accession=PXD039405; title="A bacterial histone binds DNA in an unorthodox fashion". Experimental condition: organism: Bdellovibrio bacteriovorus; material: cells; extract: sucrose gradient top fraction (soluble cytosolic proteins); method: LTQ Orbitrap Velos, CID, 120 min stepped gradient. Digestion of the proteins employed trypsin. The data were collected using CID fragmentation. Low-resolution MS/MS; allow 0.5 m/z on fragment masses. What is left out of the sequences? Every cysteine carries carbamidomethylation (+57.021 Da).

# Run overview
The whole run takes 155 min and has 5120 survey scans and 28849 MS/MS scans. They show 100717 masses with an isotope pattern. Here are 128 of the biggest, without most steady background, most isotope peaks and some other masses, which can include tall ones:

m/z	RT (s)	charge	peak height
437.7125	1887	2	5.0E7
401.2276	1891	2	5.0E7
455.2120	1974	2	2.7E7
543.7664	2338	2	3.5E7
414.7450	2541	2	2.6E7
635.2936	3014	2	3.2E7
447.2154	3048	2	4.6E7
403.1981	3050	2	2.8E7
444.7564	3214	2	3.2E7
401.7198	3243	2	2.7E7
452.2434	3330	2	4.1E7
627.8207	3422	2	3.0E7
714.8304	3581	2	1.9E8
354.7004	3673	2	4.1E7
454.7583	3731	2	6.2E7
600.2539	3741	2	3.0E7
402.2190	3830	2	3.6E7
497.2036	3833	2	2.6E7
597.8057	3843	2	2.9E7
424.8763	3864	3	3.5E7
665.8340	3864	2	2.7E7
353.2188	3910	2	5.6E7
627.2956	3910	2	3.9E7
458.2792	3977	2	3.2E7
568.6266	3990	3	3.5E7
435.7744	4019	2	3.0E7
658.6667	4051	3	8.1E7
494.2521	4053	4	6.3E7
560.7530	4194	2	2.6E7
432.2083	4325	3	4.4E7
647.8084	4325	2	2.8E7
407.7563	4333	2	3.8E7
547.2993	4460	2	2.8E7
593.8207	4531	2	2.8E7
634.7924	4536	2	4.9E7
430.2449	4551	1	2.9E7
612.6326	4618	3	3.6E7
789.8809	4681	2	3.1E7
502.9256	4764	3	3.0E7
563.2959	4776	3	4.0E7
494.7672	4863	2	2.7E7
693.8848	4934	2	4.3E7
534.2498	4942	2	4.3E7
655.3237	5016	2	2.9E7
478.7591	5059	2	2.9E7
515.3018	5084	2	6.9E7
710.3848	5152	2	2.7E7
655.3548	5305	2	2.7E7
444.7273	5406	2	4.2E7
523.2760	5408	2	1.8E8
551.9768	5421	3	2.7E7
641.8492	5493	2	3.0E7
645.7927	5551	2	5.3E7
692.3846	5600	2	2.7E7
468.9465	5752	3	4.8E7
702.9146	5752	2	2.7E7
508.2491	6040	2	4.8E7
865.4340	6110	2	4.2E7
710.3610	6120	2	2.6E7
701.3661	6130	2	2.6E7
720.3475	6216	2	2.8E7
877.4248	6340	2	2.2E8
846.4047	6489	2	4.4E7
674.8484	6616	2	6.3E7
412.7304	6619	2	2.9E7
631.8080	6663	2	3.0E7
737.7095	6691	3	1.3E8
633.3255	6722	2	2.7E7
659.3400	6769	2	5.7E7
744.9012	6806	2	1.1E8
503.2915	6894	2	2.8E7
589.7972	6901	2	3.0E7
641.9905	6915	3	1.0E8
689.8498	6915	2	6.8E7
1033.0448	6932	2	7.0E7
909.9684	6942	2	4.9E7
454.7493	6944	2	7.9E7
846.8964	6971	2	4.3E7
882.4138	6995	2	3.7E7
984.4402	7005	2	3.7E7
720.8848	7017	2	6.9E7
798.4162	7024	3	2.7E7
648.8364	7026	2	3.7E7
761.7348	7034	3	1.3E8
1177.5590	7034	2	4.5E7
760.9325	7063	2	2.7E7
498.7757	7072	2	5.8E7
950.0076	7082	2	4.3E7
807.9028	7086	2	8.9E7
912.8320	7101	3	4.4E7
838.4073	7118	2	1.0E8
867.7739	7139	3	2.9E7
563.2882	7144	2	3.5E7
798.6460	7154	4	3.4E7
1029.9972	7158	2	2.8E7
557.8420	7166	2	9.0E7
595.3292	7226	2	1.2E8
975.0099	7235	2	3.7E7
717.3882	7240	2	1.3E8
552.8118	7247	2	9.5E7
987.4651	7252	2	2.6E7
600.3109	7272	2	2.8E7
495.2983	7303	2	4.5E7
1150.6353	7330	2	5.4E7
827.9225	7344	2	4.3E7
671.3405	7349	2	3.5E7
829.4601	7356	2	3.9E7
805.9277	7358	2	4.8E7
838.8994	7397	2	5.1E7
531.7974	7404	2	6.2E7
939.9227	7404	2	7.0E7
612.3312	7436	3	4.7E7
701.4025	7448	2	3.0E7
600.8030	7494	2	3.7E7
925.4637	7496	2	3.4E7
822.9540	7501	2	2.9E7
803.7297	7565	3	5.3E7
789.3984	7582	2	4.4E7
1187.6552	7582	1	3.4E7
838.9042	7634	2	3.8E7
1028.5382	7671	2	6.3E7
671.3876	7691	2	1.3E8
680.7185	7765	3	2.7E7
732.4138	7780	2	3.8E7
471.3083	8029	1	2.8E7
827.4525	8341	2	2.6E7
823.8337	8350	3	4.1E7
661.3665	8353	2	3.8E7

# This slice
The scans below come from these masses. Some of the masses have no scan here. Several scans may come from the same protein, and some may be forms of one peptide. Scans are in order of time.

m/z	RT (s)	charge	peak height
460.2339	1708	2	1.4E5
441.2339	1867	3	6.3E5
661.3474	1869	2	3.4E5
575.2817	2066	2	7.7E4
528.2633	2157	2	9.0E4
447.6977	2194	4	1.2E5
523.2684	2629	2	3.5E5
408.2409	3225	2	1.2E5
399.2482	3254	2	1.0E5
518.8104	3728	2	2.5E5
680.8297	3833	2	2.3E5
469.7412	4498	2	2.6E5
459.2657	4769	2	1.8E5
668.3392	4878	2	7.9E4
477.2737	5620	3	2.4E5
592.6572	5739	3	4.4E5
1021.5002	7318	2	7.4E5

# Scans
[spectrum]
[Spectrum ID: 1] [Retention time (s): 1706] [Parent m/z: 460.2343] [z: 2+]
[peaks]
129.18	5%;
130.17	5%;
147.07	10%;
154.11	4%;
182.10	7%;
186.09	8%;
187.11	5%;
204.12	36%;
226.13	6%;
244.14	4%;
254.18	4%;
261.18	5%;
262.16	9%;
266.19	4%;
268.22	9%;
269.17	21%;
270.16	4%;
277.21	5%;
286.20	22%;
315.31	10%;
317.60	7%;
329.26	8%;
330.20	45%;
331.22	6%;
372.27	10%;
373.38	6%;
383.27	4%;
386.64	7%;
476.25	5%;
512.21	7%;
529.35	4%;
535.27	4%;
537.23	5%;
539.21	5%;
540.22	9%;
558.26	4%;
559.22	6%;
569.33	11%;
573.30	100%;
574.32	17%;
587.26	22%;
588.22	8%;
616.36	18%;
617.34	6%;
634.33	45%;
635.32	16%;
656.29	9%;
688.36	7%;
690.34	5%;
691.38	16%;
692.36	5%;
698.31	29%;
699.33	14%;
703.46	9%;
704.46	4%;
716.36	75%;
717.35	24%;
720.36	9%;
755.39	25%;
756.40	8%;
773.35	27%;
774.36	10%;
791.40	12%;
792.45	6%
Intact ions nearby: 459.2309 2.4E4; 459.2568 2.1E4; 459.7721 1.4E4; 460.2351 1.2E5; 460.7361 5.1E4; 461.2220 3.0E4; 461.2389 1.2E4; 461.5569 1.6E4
Peptide call: ERPGFEGK (0.99)
Ion assignments: [(716.36, "b6"), (634.33, "y6"), (204.12, "y2"), (698.31, "b6-H2O"), (773.35, "b7"), (755.39, "b7-H2O"), (717.35, "b6 M+1"), (587.26, "b5"), (286.20, "b2"), (269.17, "b2-NH3"), (635.32, "y6 M+1"), (569.33, "b5-H2O"), (147.07, "y1"), (774.36, "b7 M+1"), (268.22, "b2-H2O"), (588.22, "b5 M+1"), (756.40, "b7-H2O M+1"), (186.09, "y2-H2O"), (688.36, "a6"), (537.23, "y5"), (130.17, "y1-NH3"), (129.18, "y1-H2O"), (383.27, "b3")]

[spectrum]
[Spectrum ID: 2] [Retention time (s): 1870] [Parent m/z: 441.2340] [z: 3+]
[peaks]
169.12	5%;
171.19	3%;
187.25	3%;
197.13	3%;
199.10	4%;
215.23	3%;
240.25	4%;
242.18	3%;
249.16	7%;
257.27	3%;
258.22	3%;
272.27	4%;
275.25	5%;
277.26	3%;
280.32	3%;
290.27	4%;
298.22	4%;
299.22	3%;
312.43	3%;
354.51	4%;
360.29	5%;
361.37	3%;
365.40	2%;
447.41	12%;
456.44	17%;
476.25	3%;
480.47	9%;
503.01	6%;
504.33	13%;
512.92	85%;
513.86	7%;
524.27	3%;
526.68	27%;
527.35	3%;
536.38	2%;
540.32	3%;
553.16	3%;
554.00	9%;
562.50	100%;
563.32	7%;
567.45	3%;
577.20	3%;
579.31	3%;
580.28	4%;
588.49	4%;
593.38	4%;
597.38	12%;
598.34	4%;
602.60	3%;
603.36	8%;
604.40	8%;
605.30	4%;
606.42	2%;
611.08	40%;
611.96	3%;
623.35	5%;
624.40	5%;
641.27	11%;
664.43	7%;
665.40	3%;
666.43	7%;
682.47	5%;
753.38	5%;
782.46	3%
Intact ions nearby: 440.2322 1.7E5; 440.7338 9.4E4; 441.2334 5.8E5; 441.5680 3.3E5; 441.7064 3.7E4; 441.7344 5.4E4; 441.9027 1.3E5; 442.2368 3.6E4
Peptide call: TPVLEGQANHQK (0.99)
Ion assignments: [(562.50, "y10^2"), (512.92, "y9^2"), (611.08, "y11^2"), (456.44, "y8^2"), (597.38, "y5 or b6"), (275.25, "y2"), (298.22, "b3"), (199.10, "b2"), (782.46, "y7"), (171.19, "a2"), (540.32, "b5")]

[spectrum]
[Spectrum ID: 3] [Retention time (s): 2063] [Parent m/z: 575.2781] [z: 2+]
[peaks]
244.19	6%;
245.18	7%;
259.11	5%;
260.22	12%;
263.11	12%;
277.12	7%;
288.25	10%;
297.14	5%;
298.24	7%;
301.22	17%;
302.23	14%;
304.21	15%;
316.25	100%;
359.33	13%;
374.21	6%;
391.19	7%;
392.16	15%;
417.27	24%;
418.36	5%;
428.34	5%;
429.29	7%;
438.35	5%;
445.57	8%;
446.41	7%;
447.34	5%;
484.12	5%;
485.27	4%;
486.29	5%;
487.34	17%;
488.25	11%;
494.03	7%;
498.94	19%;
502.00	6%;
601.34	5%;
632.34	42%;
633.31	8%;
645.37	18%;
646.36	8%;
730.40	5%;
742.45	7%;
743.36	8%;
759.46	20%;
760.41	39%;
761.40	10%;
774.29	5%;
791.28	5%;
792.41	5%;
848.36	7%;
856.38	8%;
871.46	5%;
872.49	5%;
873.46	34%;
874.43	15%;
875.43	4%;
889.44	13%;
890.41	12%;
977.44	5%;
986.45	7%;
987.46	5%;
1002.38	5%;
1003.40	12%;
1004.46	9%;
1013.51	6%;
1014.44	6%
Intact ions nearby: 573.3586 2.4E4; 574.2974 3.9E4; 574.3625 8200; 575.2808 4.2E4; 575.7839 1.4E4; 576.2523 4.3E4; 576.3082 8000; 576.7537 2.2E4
Peptide call: M[+15.9949]ENNSAQVIK (0.90)
Ion assignments: [(873.46, "y8"), (759.46, "y7"), (645.37, "y6"), (487.34, "y4"), (874.43, "y8 M+1"), (359.33, "y3"), (890.41, "b8"), (260.22, "y2"), (1003.40, "b9"), (1004.46, "b9 M+1"), (856.38, "y8-NH3"), (646.36, "y6 M+1"), (742.45, "y7-NH3"), (986.45, "b9-NH3"), (391.19, "b3"), (277.12, "b2"), (374.21, "b3-NH3"), (259.11, "b2-H2O"), (987.46, "b9-NH3 M+1"), (774.29, "b7-NH3"), (791.28, "b7")]

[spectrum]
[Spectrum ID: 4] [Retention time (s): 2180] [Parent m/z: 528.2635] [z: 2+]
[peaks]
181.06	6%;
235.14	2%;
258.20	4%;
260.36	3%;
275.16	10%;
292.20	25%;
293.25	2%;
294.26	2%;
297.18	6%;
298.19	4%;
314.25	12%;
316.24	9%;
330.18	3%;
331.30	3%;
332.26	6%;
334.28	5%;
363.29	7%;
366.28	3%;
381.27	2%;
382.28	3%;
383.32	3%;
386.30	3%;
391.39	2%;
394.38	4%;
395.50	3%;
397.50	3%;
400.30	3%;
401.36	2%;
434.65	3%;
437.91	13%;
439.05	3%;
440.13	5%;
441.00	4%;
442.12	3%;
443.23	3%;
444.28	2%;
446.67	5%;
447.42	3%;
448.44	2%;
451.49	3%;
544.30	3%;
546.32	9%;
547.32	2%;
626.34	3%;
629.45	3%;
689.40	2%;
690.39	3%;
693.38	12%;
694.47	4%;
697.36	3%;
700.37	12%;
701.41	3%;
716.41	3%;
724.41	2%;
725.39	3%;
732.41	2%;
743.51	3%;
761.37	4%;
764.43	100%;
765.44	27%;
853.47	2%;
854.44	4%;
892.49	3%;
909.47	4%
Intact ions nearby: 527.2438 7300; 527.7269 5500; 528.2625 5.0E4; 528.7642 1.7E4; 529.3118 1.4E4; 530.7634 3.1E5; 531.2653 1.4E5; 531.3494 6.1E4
Peptide call: YQAM[+15.9949]SQALK (0.99)
Ion assignments: [(764.43, "y7"), (765.44, "y7 M+1"), (292.20, "b2"), (437.91, "y8-H2O^2"), (314.25, "y3-NH3"), (693.38, "y6"), (275.16, "b2-NH3"), (546.32, "y5"), (363.29, "b3"), (694.47, "y6 M+1"), (909.47, "b8"), (331.30, "y3"), (725.39, "b6"), (697.36, "a6"), (260.36, "y2"), (547.32, "y5 M+1")]

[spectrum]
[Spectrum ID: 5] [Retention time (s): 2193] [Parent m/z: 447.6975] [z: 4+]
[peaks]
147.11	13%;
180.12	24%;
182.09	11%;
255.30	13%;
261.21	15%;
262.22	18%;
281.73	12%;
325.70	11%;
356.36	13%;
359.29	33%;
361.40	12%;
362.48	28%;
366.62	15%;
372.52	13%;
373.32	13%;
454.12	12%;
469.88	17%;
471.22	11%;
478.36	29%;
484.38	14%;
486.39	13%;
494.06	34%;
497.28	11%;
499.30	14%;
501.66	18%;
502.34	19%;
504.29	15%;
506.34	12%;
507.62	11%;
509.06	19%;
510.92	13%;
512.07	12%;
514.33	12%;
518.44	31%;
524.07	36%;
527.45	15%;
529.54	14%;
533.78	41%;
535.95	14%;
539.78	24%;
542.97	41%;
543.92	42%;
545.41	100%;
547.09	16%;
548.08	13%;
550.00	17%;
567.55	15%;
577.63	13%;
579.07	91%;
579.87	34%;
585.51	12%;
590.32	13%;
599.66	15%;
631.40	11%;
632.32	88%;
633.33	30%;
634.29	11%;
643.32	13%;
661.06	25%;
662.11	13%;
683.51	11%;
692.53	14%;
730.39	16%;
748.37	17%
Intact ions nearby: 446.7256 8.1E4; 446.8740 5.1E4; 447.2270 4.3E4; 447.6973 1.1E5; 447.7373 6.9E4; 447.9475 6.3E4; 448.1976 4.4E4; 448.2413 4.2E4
Peptide call: unidentified

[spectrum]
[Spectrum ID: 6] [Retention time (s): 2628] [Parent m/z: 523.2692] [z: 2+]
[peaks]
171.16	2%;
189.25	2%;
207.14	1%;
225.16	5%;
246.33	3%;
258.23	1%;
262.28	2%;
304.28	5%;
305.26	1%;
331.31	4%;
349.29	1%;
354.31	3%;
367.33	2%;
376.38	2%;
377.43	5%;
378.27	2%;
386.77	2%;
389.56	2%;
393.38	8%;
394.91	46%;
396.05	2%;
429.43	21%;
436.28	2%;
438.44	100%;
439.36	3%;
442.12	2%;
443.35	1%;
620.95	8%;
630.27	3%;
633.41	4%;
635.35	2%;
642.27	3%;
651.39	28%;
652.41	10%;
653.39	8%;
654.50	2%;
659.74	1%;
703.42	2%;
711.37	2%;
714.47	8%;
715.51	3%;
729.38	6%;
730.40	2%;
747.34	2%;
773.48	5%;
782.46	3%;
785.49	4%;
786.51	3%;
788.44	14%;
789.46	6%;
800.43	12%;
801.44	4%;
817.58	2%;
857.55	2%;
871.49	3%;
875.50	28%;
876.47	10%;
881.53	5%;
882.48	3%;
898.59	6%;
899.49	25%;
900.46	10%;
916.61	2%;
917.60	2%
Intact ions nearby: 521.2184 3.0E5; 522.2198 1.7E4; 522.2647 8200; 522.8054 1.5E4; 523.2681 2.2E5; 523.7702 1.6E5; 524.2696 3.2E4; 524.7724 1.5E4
Peptide call: GLSHEEFVK (0.99)
Ion assignments: [(438.44, "y7^2"), (394.91, "y6^2"), (875.50, "y7"), (651.39, "y5"), (899.49, "b8"), (429.43, "y7-H2O^2"), (788.44, "y6"), (800.43, "b7"), (876.47, "y7 M+1"), (900.46, "b8 M+1"), (652.41, "y5 M+1"), (393.38, "y3"), (653.39, "b6"), (789.46, "y6 M+1"), (881.53, "b8-H2O"), (801.44, "b7 M+1"), (633.41, "y5-H2O"), (246.33, "y2"), (882.48, "b8-H2O M+1"), (871.49, "a8"), (782.46, "b7-H2O"), (367.33, "a4"), (654.50, "b6 M+1"), (857.55, "y7-H2O"), (171.16, "b2")]

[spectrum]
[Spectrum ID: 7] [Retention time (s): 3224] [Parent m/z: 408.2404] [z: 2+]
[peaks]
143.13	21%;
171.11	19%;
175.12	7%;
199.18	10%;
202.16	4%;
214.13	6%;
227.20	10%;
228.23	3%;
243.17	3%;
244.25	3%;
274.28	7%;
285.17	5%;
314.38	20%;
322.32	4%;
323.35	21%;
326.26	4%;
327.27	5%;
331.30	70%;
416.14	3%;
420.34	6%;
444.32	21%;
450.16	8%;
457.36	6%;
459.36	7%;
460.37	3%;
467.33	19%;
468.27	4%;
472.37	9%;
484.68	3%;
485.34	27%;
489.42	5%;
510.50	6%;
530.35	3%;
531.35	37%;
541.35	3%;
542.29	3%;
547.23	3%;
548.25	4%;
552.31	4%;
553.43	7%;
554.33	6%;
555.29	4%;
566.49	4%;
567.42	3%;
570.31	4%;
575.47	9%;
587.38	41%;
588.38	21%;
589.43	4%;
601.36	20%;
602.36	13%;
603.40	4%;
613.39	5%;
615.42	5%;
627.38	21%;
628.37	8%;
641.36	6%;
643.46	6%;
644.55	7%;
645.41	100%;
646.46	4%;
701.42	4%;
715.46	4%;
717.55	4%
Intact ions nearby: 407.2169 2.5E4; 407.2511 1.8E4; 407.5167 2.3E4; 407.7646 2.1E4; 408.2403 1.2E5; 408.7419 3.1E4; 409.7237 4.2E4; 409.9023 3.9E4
Peptide call: GINSLGVR (0.99)
Ion assignments: [(645.41, "y6"), (331.30, "y3"), (531.35, "y5"), (485.34, "b5"), (444.32, "y4"), (323.35, "y6^2"), (627.38, "y6-H2O"), (143.13, "a2"), (467.33, "b5-H2O"), (171.11, "b2"), (274.28, "y2"), (175.12, "y1"), (641.36, "b7"), (285.17, "b3"), (613.39, "a7"), (646.46, "y6 M+1"), (542.29, "b6")]

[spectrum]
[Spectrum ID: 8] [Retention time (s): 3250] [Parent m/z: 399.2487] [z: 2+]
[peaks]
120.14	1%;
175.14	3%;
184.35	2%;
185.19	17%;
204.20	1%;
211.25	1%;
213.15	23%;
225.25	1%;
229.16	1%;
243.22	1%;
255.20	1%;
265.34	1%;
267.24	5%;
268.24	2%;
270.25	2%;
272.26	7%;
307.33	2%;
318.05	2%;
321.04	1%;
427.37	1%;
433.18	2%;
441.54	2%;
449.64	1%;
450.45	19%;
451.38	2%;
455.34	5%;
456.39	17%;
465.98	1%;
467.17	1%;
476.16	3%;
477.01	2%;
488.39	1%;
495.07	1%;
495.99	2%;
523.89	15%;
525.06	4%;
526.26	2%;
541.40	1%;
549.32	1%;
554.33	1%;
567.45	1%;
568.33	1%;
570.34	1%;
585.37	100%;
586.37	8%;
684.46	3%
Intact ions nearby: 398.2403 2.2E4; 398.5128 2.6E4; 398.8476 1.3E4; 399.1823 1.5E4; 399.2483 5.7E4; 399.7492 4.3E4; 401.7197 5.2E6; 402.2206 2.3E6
Peptide call: IVEIAPR (0.99)
Ion assignments: [(585.37, "y5"), (213.15, "b2"), (456.39, "y4"), (185.19, "a2"), (586.37, "y5 M+1"), (272.26, "y2"), (455.34, "b4"), (684.46, "y6"), (175.14, "y1")]

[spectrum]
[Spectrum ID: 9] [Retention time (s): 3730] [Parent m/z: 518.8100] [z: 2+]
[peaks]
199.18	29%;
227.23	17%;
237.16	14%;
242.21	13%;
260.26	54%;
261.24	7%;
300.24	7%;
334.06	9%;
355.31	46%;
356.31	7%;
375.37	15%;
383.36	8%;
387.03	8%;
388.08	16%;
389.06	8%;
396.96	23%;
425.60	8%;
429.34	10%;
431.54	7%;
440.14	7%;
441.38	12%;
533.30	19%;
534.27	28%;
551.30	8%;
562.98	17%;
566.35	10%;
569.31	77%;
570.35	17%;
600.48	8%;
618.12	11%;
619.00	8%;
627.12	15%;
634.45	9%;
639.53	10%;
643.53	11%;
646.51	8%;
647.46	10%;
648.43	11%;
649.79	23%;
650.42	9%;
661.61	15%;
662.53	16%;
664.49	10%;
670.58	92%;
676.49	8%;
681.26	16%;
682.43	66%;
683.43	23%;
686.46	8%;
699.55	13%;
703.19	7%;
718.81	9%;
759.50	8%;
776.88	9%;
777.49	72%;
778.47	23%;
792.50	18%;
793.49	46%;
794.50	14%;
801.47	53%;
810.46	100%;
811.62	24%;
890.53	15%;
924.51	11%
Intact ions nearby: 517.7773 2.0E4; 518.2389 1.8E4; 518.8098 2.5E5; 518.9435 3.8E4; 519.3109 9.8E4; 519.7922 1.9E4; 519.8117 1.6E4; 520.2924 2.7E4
Peptide call: LIQLGHDLK (0.99)
Ion assignments: [(810.46, "y7"), (569.31, "y5"), (777.49, "b7"), (682.43, "y6"), (260.26, "y2"), (793.49, "y7-NH3"), (355.31, "b3"), (199.18, "a2"), (811.62, "y7 M+1"), (778.47, "b7 M+1"), (683.43, "y6 M+1"), (792.50, "y7-H2O"), (570.35, "y5 M+1"), (227.23, "b2"), (662.53, "b6"), (375.37, "y3"), (890.53, "b8"), (794.50, "y7-NH3 M+1"), (242.21, "y2-H2O"), (634.45, "a6"), (551.30, "y5-H2O"), (759.50, "b7-H2O"), (356.31, "b3 M+1")]

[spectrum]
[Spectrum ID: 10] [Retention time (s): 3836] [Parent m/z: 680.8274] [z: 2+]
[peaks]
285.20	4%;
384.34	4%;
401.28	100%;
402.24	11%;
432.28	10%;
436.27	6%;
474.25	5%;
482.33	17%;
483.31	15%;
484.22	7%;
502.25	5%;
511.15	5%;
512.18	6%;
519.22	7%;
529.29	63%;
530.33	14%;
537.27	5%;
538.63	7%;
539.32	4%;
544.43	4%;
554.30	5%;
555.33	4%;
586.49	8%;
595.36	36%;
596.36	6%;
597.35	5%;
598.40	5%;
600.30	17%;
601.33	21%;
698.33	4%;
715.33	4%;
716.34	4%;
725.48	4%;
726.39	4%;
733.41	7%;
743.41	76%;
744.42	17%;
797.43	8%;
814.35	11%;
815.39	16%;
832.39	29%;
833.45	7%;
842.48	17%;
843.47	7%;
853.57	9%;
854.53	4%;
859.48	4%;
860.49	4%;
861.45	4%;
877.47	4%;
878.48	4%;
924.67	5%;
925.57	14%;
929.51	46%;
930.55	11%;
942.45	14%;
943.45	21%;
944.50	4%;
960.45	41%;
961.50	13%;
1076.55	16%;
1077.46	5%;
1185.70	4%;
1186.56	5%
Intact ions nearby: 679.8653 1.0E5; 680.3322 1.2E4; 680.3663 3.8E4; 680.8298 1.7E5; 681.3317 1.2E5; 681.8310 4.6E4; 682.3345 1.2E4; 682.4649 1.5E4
Peptide call: GNLM[+15.9949]SVDVQPER (0.99)
Ion assignments: [(401.28, "y3"), (743.41, "y6"), (529.29, "y4"), (929.51, "y8"), (960.45, "b9"), (595.36, "y10^2"), (832.39, "b8"), (601.33, "b6-NH3"), (943.45, "b9-NH3"), (600.30, "b6-H2O"), (842.48, "y7"), (744.42, "y6 M+1"), (815.39, "b8-NH3"), (1076.55, "y9"), (530.33, "y4 M+1"), (942.45, "b9-H2O"), (961.50, "b9 M+1"), (402.24, "y3 M+1"), (814.35, "b8-H2O"), (930.55, "y8 M+1"), (432.28, "b4"), (586.49, "y10-H2O^2"), (843.47, "y7 M+1"), (519.22, "b5"), (733.41, "b7"), (833.45, "b8 M+1"), (502.25, "b5-NH3"), (1077.46, "y9 M+1"), (1186.56, "b11"), (726.39, "y6-NH3"), (716.34, "b7-NH3"), (725.48, "y6-H2O"), (944.50, "b9-NH3 M+1"), (285.20, "b3"), (715.33, "b7-H2O")]

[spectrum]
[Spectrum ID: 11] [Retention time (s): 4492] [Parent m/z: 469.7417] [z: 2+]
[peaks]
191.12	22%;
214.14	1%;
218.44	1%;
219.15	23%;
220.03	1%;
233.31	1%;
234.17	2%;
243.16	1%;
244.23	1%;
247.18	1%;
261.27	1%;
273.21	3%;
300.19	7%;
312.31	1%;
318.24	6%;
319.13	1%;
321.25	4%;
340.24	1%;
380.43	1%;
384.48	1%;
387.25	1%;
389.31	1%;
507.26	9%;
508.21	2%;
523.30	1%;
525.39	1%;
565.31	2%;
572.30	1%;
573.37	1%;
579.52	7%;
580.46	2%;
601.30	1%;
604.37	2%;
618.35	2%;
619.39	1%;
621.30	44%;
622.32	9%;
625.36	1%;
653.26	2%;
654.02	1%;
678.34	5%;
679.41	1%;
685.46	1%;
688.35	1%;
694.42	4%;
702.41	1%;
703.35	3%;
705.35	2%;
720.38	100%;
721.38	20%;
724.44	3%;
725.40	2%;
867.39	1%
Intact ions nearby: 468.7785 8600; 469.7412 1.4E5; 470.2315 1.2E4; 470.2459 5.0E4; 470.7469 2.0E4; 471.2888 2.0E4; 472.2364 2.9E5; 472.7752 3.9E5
Peptide call: AFVNWSSK (0.99)
Ion assignments: [(720.38, "y6"), (621.30, "y5"), (219.15, "b2"), (191.12, "a2"), (721.38, "y6 M+1"), (507.26, "y4"), (622.32, "y5 M+1"), (300.19, "b3-H2O"), (318.24, "b3"), (321.25, "y3"), (703.35, "y6-NH3"), (618.35, "b5"), (508.21, "y4 M+1"), (619.39, "b5 M+1")]

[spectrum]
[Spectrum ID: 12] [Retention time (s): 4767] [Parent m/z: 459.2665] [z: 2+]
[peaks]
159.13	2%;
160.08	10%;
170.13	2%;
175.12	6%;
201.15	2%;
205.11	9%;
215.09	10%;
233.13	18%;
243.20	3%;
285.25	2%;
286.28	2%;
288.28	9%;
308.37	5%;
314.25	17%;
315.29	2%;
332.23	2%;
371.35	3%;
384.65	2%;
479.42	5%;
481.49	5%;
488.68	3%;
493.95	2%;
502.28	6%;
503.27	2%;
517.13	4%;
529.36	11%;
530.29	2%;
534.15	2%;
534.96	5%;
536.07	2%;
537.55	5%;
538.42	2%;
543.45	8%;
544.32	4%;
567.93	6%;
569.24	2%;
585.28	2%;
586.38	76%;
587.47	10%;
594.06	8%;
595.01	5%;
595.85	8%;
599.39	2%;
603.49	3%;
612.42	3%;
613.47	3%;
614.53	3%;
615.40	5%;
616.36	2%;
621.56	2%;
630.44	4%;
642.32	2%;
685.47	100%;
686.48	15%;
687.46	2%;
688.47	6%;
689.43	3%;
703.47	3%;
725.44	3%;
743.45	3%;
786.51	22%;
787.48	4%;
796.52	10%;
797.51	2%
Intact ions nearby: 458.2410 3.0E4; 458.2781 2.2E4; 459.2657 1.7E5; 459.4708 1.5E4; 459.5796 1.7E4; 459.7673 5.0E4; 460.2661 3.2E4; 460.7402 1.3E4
Peptide call: MTVGQIIR (0.99)
Ion assignments: [(685.47, "y6"), (586.38, "y5"), (786.51, "y7"), (233.13, "b2"), (314.25, "b3-H2O"), (686.48, "y6 M+1"), (529.36, "y4"), (215.09, "b2-H2O"), (587.47, "y5 M+1"), (288.28, "y2"), (205.11, "a2"), (175.12, "y1"), (630.44, "b6"), (787.48, "y7 M+1"), (743.45, "b7"), (612.42, "b6-H2O"), (725.44, "b7-H2O"), (530.29, "y4 M+1"), (332.23, "b3")]

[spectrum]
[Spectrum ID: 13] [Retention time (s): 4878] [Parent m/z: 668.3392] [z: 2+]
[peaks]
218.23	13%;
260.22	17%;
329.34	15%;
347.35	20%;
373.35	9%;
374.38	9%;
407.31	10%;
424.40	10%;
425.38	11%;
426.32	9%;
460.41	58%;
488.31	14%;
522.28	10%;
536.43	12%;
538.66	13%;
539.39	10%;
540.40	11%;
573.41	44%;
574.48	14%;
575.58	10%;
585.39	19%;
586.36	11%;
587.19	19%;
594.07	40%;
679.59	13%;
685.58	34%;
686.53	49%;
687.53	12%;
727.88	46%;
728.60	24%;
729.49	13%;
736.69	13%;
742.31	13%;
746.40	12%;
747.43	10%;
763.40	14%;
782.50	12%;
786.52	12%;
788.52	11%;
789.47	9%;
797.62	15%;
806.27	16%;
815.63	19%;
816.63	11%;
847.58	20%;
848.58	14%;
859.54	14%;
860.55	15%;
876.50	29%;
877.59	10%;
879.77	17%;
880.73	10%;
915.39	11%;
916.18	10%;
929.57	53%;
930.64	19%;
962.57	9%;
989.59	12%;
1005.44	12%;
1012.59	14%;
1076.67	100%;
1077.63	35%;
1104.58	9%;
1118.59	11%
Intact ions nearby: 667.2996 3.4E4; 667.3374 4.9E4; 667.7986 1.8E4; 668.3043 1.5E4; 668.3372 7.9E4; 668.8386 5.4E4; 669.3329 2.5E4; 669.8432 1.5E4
Peptide call: MQM[+15.9949]NEIILEAK (0.99)
Ion assignments: [(1076.67, "y9"), (460.41, "y4"), (929.57, "y8"), (686.53, "y6"), (573.41, "y5"), (594.07, "y10-H2O^2"), (1077.63, "y9 M+1"), (876.50, "b7"), (347.35, "y3"), (930.64, "y8 M+1"), (815.63, "y7"), (260.22, "b2"), (574.48, "y5 M+1"), (763.40, "b6"), (859.54, "b7-NH3"), (218.23, "y2"), (989.59, "b8"), (746.40, "b6-NH3"), (687.53, "y6 M+1"), (1118.59, "b9"), (816.63, "y7 M+1"), (877.59, "b7 M+1"), (407.31, "b3")]

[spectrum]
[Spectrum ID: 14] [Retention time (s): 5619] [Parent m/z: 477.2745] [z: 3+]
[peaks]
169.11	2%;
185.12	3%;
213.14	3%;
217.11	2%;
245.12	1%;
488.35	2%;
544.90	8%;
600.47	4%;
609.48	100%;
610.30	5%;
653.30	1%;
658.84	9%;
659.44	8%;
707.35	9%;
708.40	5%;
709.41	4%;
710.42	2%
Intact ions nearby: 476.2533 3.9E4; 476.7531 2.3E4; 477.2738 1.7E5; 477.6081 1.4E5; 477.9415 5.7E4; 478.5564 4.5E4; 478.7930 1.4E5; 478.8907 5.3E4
Peptide call: IVEIAPRDELFK (0.90)
Ion assignments: [(609.48, "y10^2"), (658.84, "y11^2"), (544.90, "y9^2"), (600.47, "y10-H2O^2"), (185.12, "a2"), (213.14, "b2"), (488.35, "y8^2")]

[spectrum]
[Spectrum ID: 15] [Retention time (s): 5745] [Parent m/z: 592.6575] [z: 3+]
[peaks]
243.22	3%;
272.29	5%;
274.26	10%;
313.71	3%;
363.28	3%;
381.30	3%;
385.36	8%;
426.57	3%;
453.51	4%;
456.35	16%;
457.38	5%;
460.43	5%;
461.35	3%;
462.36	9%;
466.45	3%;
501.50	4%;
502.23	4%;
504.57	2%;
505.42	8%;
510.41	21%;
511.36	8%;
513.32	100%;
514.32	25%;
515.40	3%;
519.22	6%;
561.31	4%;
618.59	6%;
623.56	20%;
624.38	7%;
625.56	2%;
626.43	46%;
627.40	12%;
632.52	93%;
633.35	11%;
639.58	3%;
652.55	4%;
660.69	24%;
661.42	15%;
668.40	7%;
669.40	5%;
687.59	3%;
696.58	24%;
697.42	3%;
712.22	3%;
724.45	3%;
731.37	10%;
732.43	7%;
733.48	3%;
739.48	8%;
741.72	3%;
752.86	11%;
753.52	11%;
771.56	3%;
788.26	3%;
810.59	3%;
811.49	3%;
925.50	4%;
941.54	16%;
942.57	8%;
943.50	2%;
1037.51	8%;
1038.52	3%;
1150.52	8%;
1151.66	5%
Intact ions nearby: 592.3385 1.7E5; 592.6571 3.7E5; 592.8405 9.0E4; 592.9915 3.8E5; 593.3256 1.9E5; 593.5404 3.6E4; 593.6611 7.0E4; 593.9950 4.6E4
Peptide call: NPQHPYTQALIGAIPR (0.90)
Ion assignments: [(513.32, "y5"), (632.52, "b11^2"), (626.43, "y6"), (514.32, "y5 M+1"), (696.58, "b13^2"), (660.69, "b12^2"), (510.41, "b9-H2O^2"), (623.56, "b11-H2O^2"), (456.35, "y4"), (627.40, "y6 M+1"), (752.86, "b14^2"), (1150.52, "b10"), (739.48, "y7"), (1037.51, "b9"), (385.36, "y3"), (457.38, "y4 M+1"), (1151.66, "b10 M+1"), (272.29, "y2"), (1038.52, "b9 M+1"), (810.59, "y8"), (313.71, "y6^2")]

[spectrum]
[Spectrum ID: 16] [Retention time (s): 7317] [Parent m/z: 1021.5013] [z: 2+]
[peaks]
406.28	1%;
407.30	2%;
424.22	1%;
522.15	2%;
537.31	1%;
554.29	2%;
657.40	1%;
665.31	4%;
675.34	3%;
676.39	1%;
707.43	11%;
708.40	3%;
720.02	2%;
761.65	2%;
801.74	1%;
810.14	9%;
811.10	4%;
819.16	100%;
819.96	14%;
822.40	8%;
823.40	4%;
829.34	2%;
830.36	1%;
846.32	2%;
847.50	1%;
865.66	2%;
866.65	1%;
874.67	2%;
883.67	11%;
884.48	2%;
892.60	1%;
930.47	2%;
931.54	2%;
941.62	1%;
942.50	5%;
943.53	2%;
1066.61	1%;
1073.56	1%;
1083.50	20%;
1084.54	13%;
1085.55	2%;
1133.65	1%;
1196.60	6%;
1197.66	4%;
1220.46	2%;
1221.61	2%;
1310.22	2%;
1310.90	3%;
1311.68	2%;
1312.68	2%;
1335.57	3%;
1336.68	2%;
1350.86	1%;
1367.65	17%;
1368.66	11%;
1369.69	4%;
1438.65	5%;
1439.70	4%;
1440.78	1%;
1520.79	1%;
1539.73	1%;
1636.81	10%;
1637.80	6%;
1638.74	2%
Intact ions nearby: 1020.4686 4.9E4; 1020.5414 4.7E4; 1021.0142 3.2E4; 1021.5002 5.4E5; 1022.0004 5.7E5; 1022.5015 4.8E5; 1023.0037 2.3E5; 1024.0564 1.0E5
Peptide call: LYEPTAGNINFDGQDFLK (0.99)
Ion assignments: [(819.16, "y15^2"), (1083.50, "y9"), (1367.65, "y12"), (1084.54, "y9 M+1"), (1368.66, "y12 M+1"), (707.43, "y6"), (883.67, "y16^2"), (1636.81, "y15"), (810.14, "y15-H2O^2"), (822.40, "y7"), (1196.60, "y10"), (1637.80, "y15 M+1"), (1438.65, "y13"), (942.50, "b9-NH3"), (823.40, "y7 M+1"), (1439.70, "y13 M+1"), (1197.66, "y10 M+1"), (675.34, "b6"), (708.40, "y6 M+1"), (1335.57, "b12"), (522.15, "y4"), (720.02, "y13^2"), (829.34, "b8-NH3"), (407.30, "y3"), (1336.68, "b12 M+1"), (943.53, "b9-NH3 M+1"), (1073.56, "b10"), (676.39, "b6 M+1"), (830.36, "b8-NH3 M+1")]

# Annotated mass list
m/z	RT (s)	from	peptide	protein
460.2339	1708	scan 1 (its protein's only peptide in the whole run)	ERPGFEGK	phoD (rests on one peptide)
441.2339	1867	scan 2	TPVLEGQANHQK	appF
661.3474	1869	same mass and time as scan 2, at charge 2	TPVLEGQANHQK	appF
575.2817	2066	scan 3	M[+15.9949]ENNSAQVIK	rnpA
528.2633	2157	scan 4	YQAM[+15.9949]SQALK	lysA
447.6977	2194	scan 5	not assigned	-
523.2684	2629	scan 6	GLSHEEFVK	rnpA
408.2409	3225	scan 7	GINSLGVR	Uncharacterized protein (Q6MJS3)
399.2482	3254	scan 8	IVEIAPR	appF
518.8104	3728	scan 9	LIQLGHDLK	Thioredoxin domain-containing protein (Q6MJL1)
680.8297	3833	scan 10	GNLM[+15.9949]SVDVQPER	Uncharacterized protein (Q6MJS3)
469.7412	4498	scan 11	AFVNWSSK	Uncharacterized protein (Q6MJS3)
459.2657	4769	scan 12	MTVGQIIR	appF
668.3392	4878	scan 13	MQM[+15.9949]NEIILEAK	appF
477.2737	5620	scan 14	IVEIAPRDELFK	appF
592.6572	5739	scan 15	NPQHPYTQALIGAIPR	appF
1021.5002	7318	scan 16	LYEPTAGNINFDGQDFLK	appF

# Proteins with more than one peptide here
- Scans 2, 8, 12, 13, 14, 15 and 16: 7 peptides of Oligopeptide ABC transporter, ATP-binding protein (appF, Q6ML32). These scans cover residues 1-11, 67-84, 112-119, 236-263 and 306-317 of its 329 residues.
- Scans 3 and 6: 2 peptides of Ribonuclease P protein component (rnpA, Q6MGL2). These scans cover residues 1-10 and 98-106 of its 119 residues.
- Scans 7, 10 and 11: 3 peptides of Uncharacterized protein (Bd2696, Q6MJS3). These scans cover residues 51-66 and 143-154 of its 163 residues.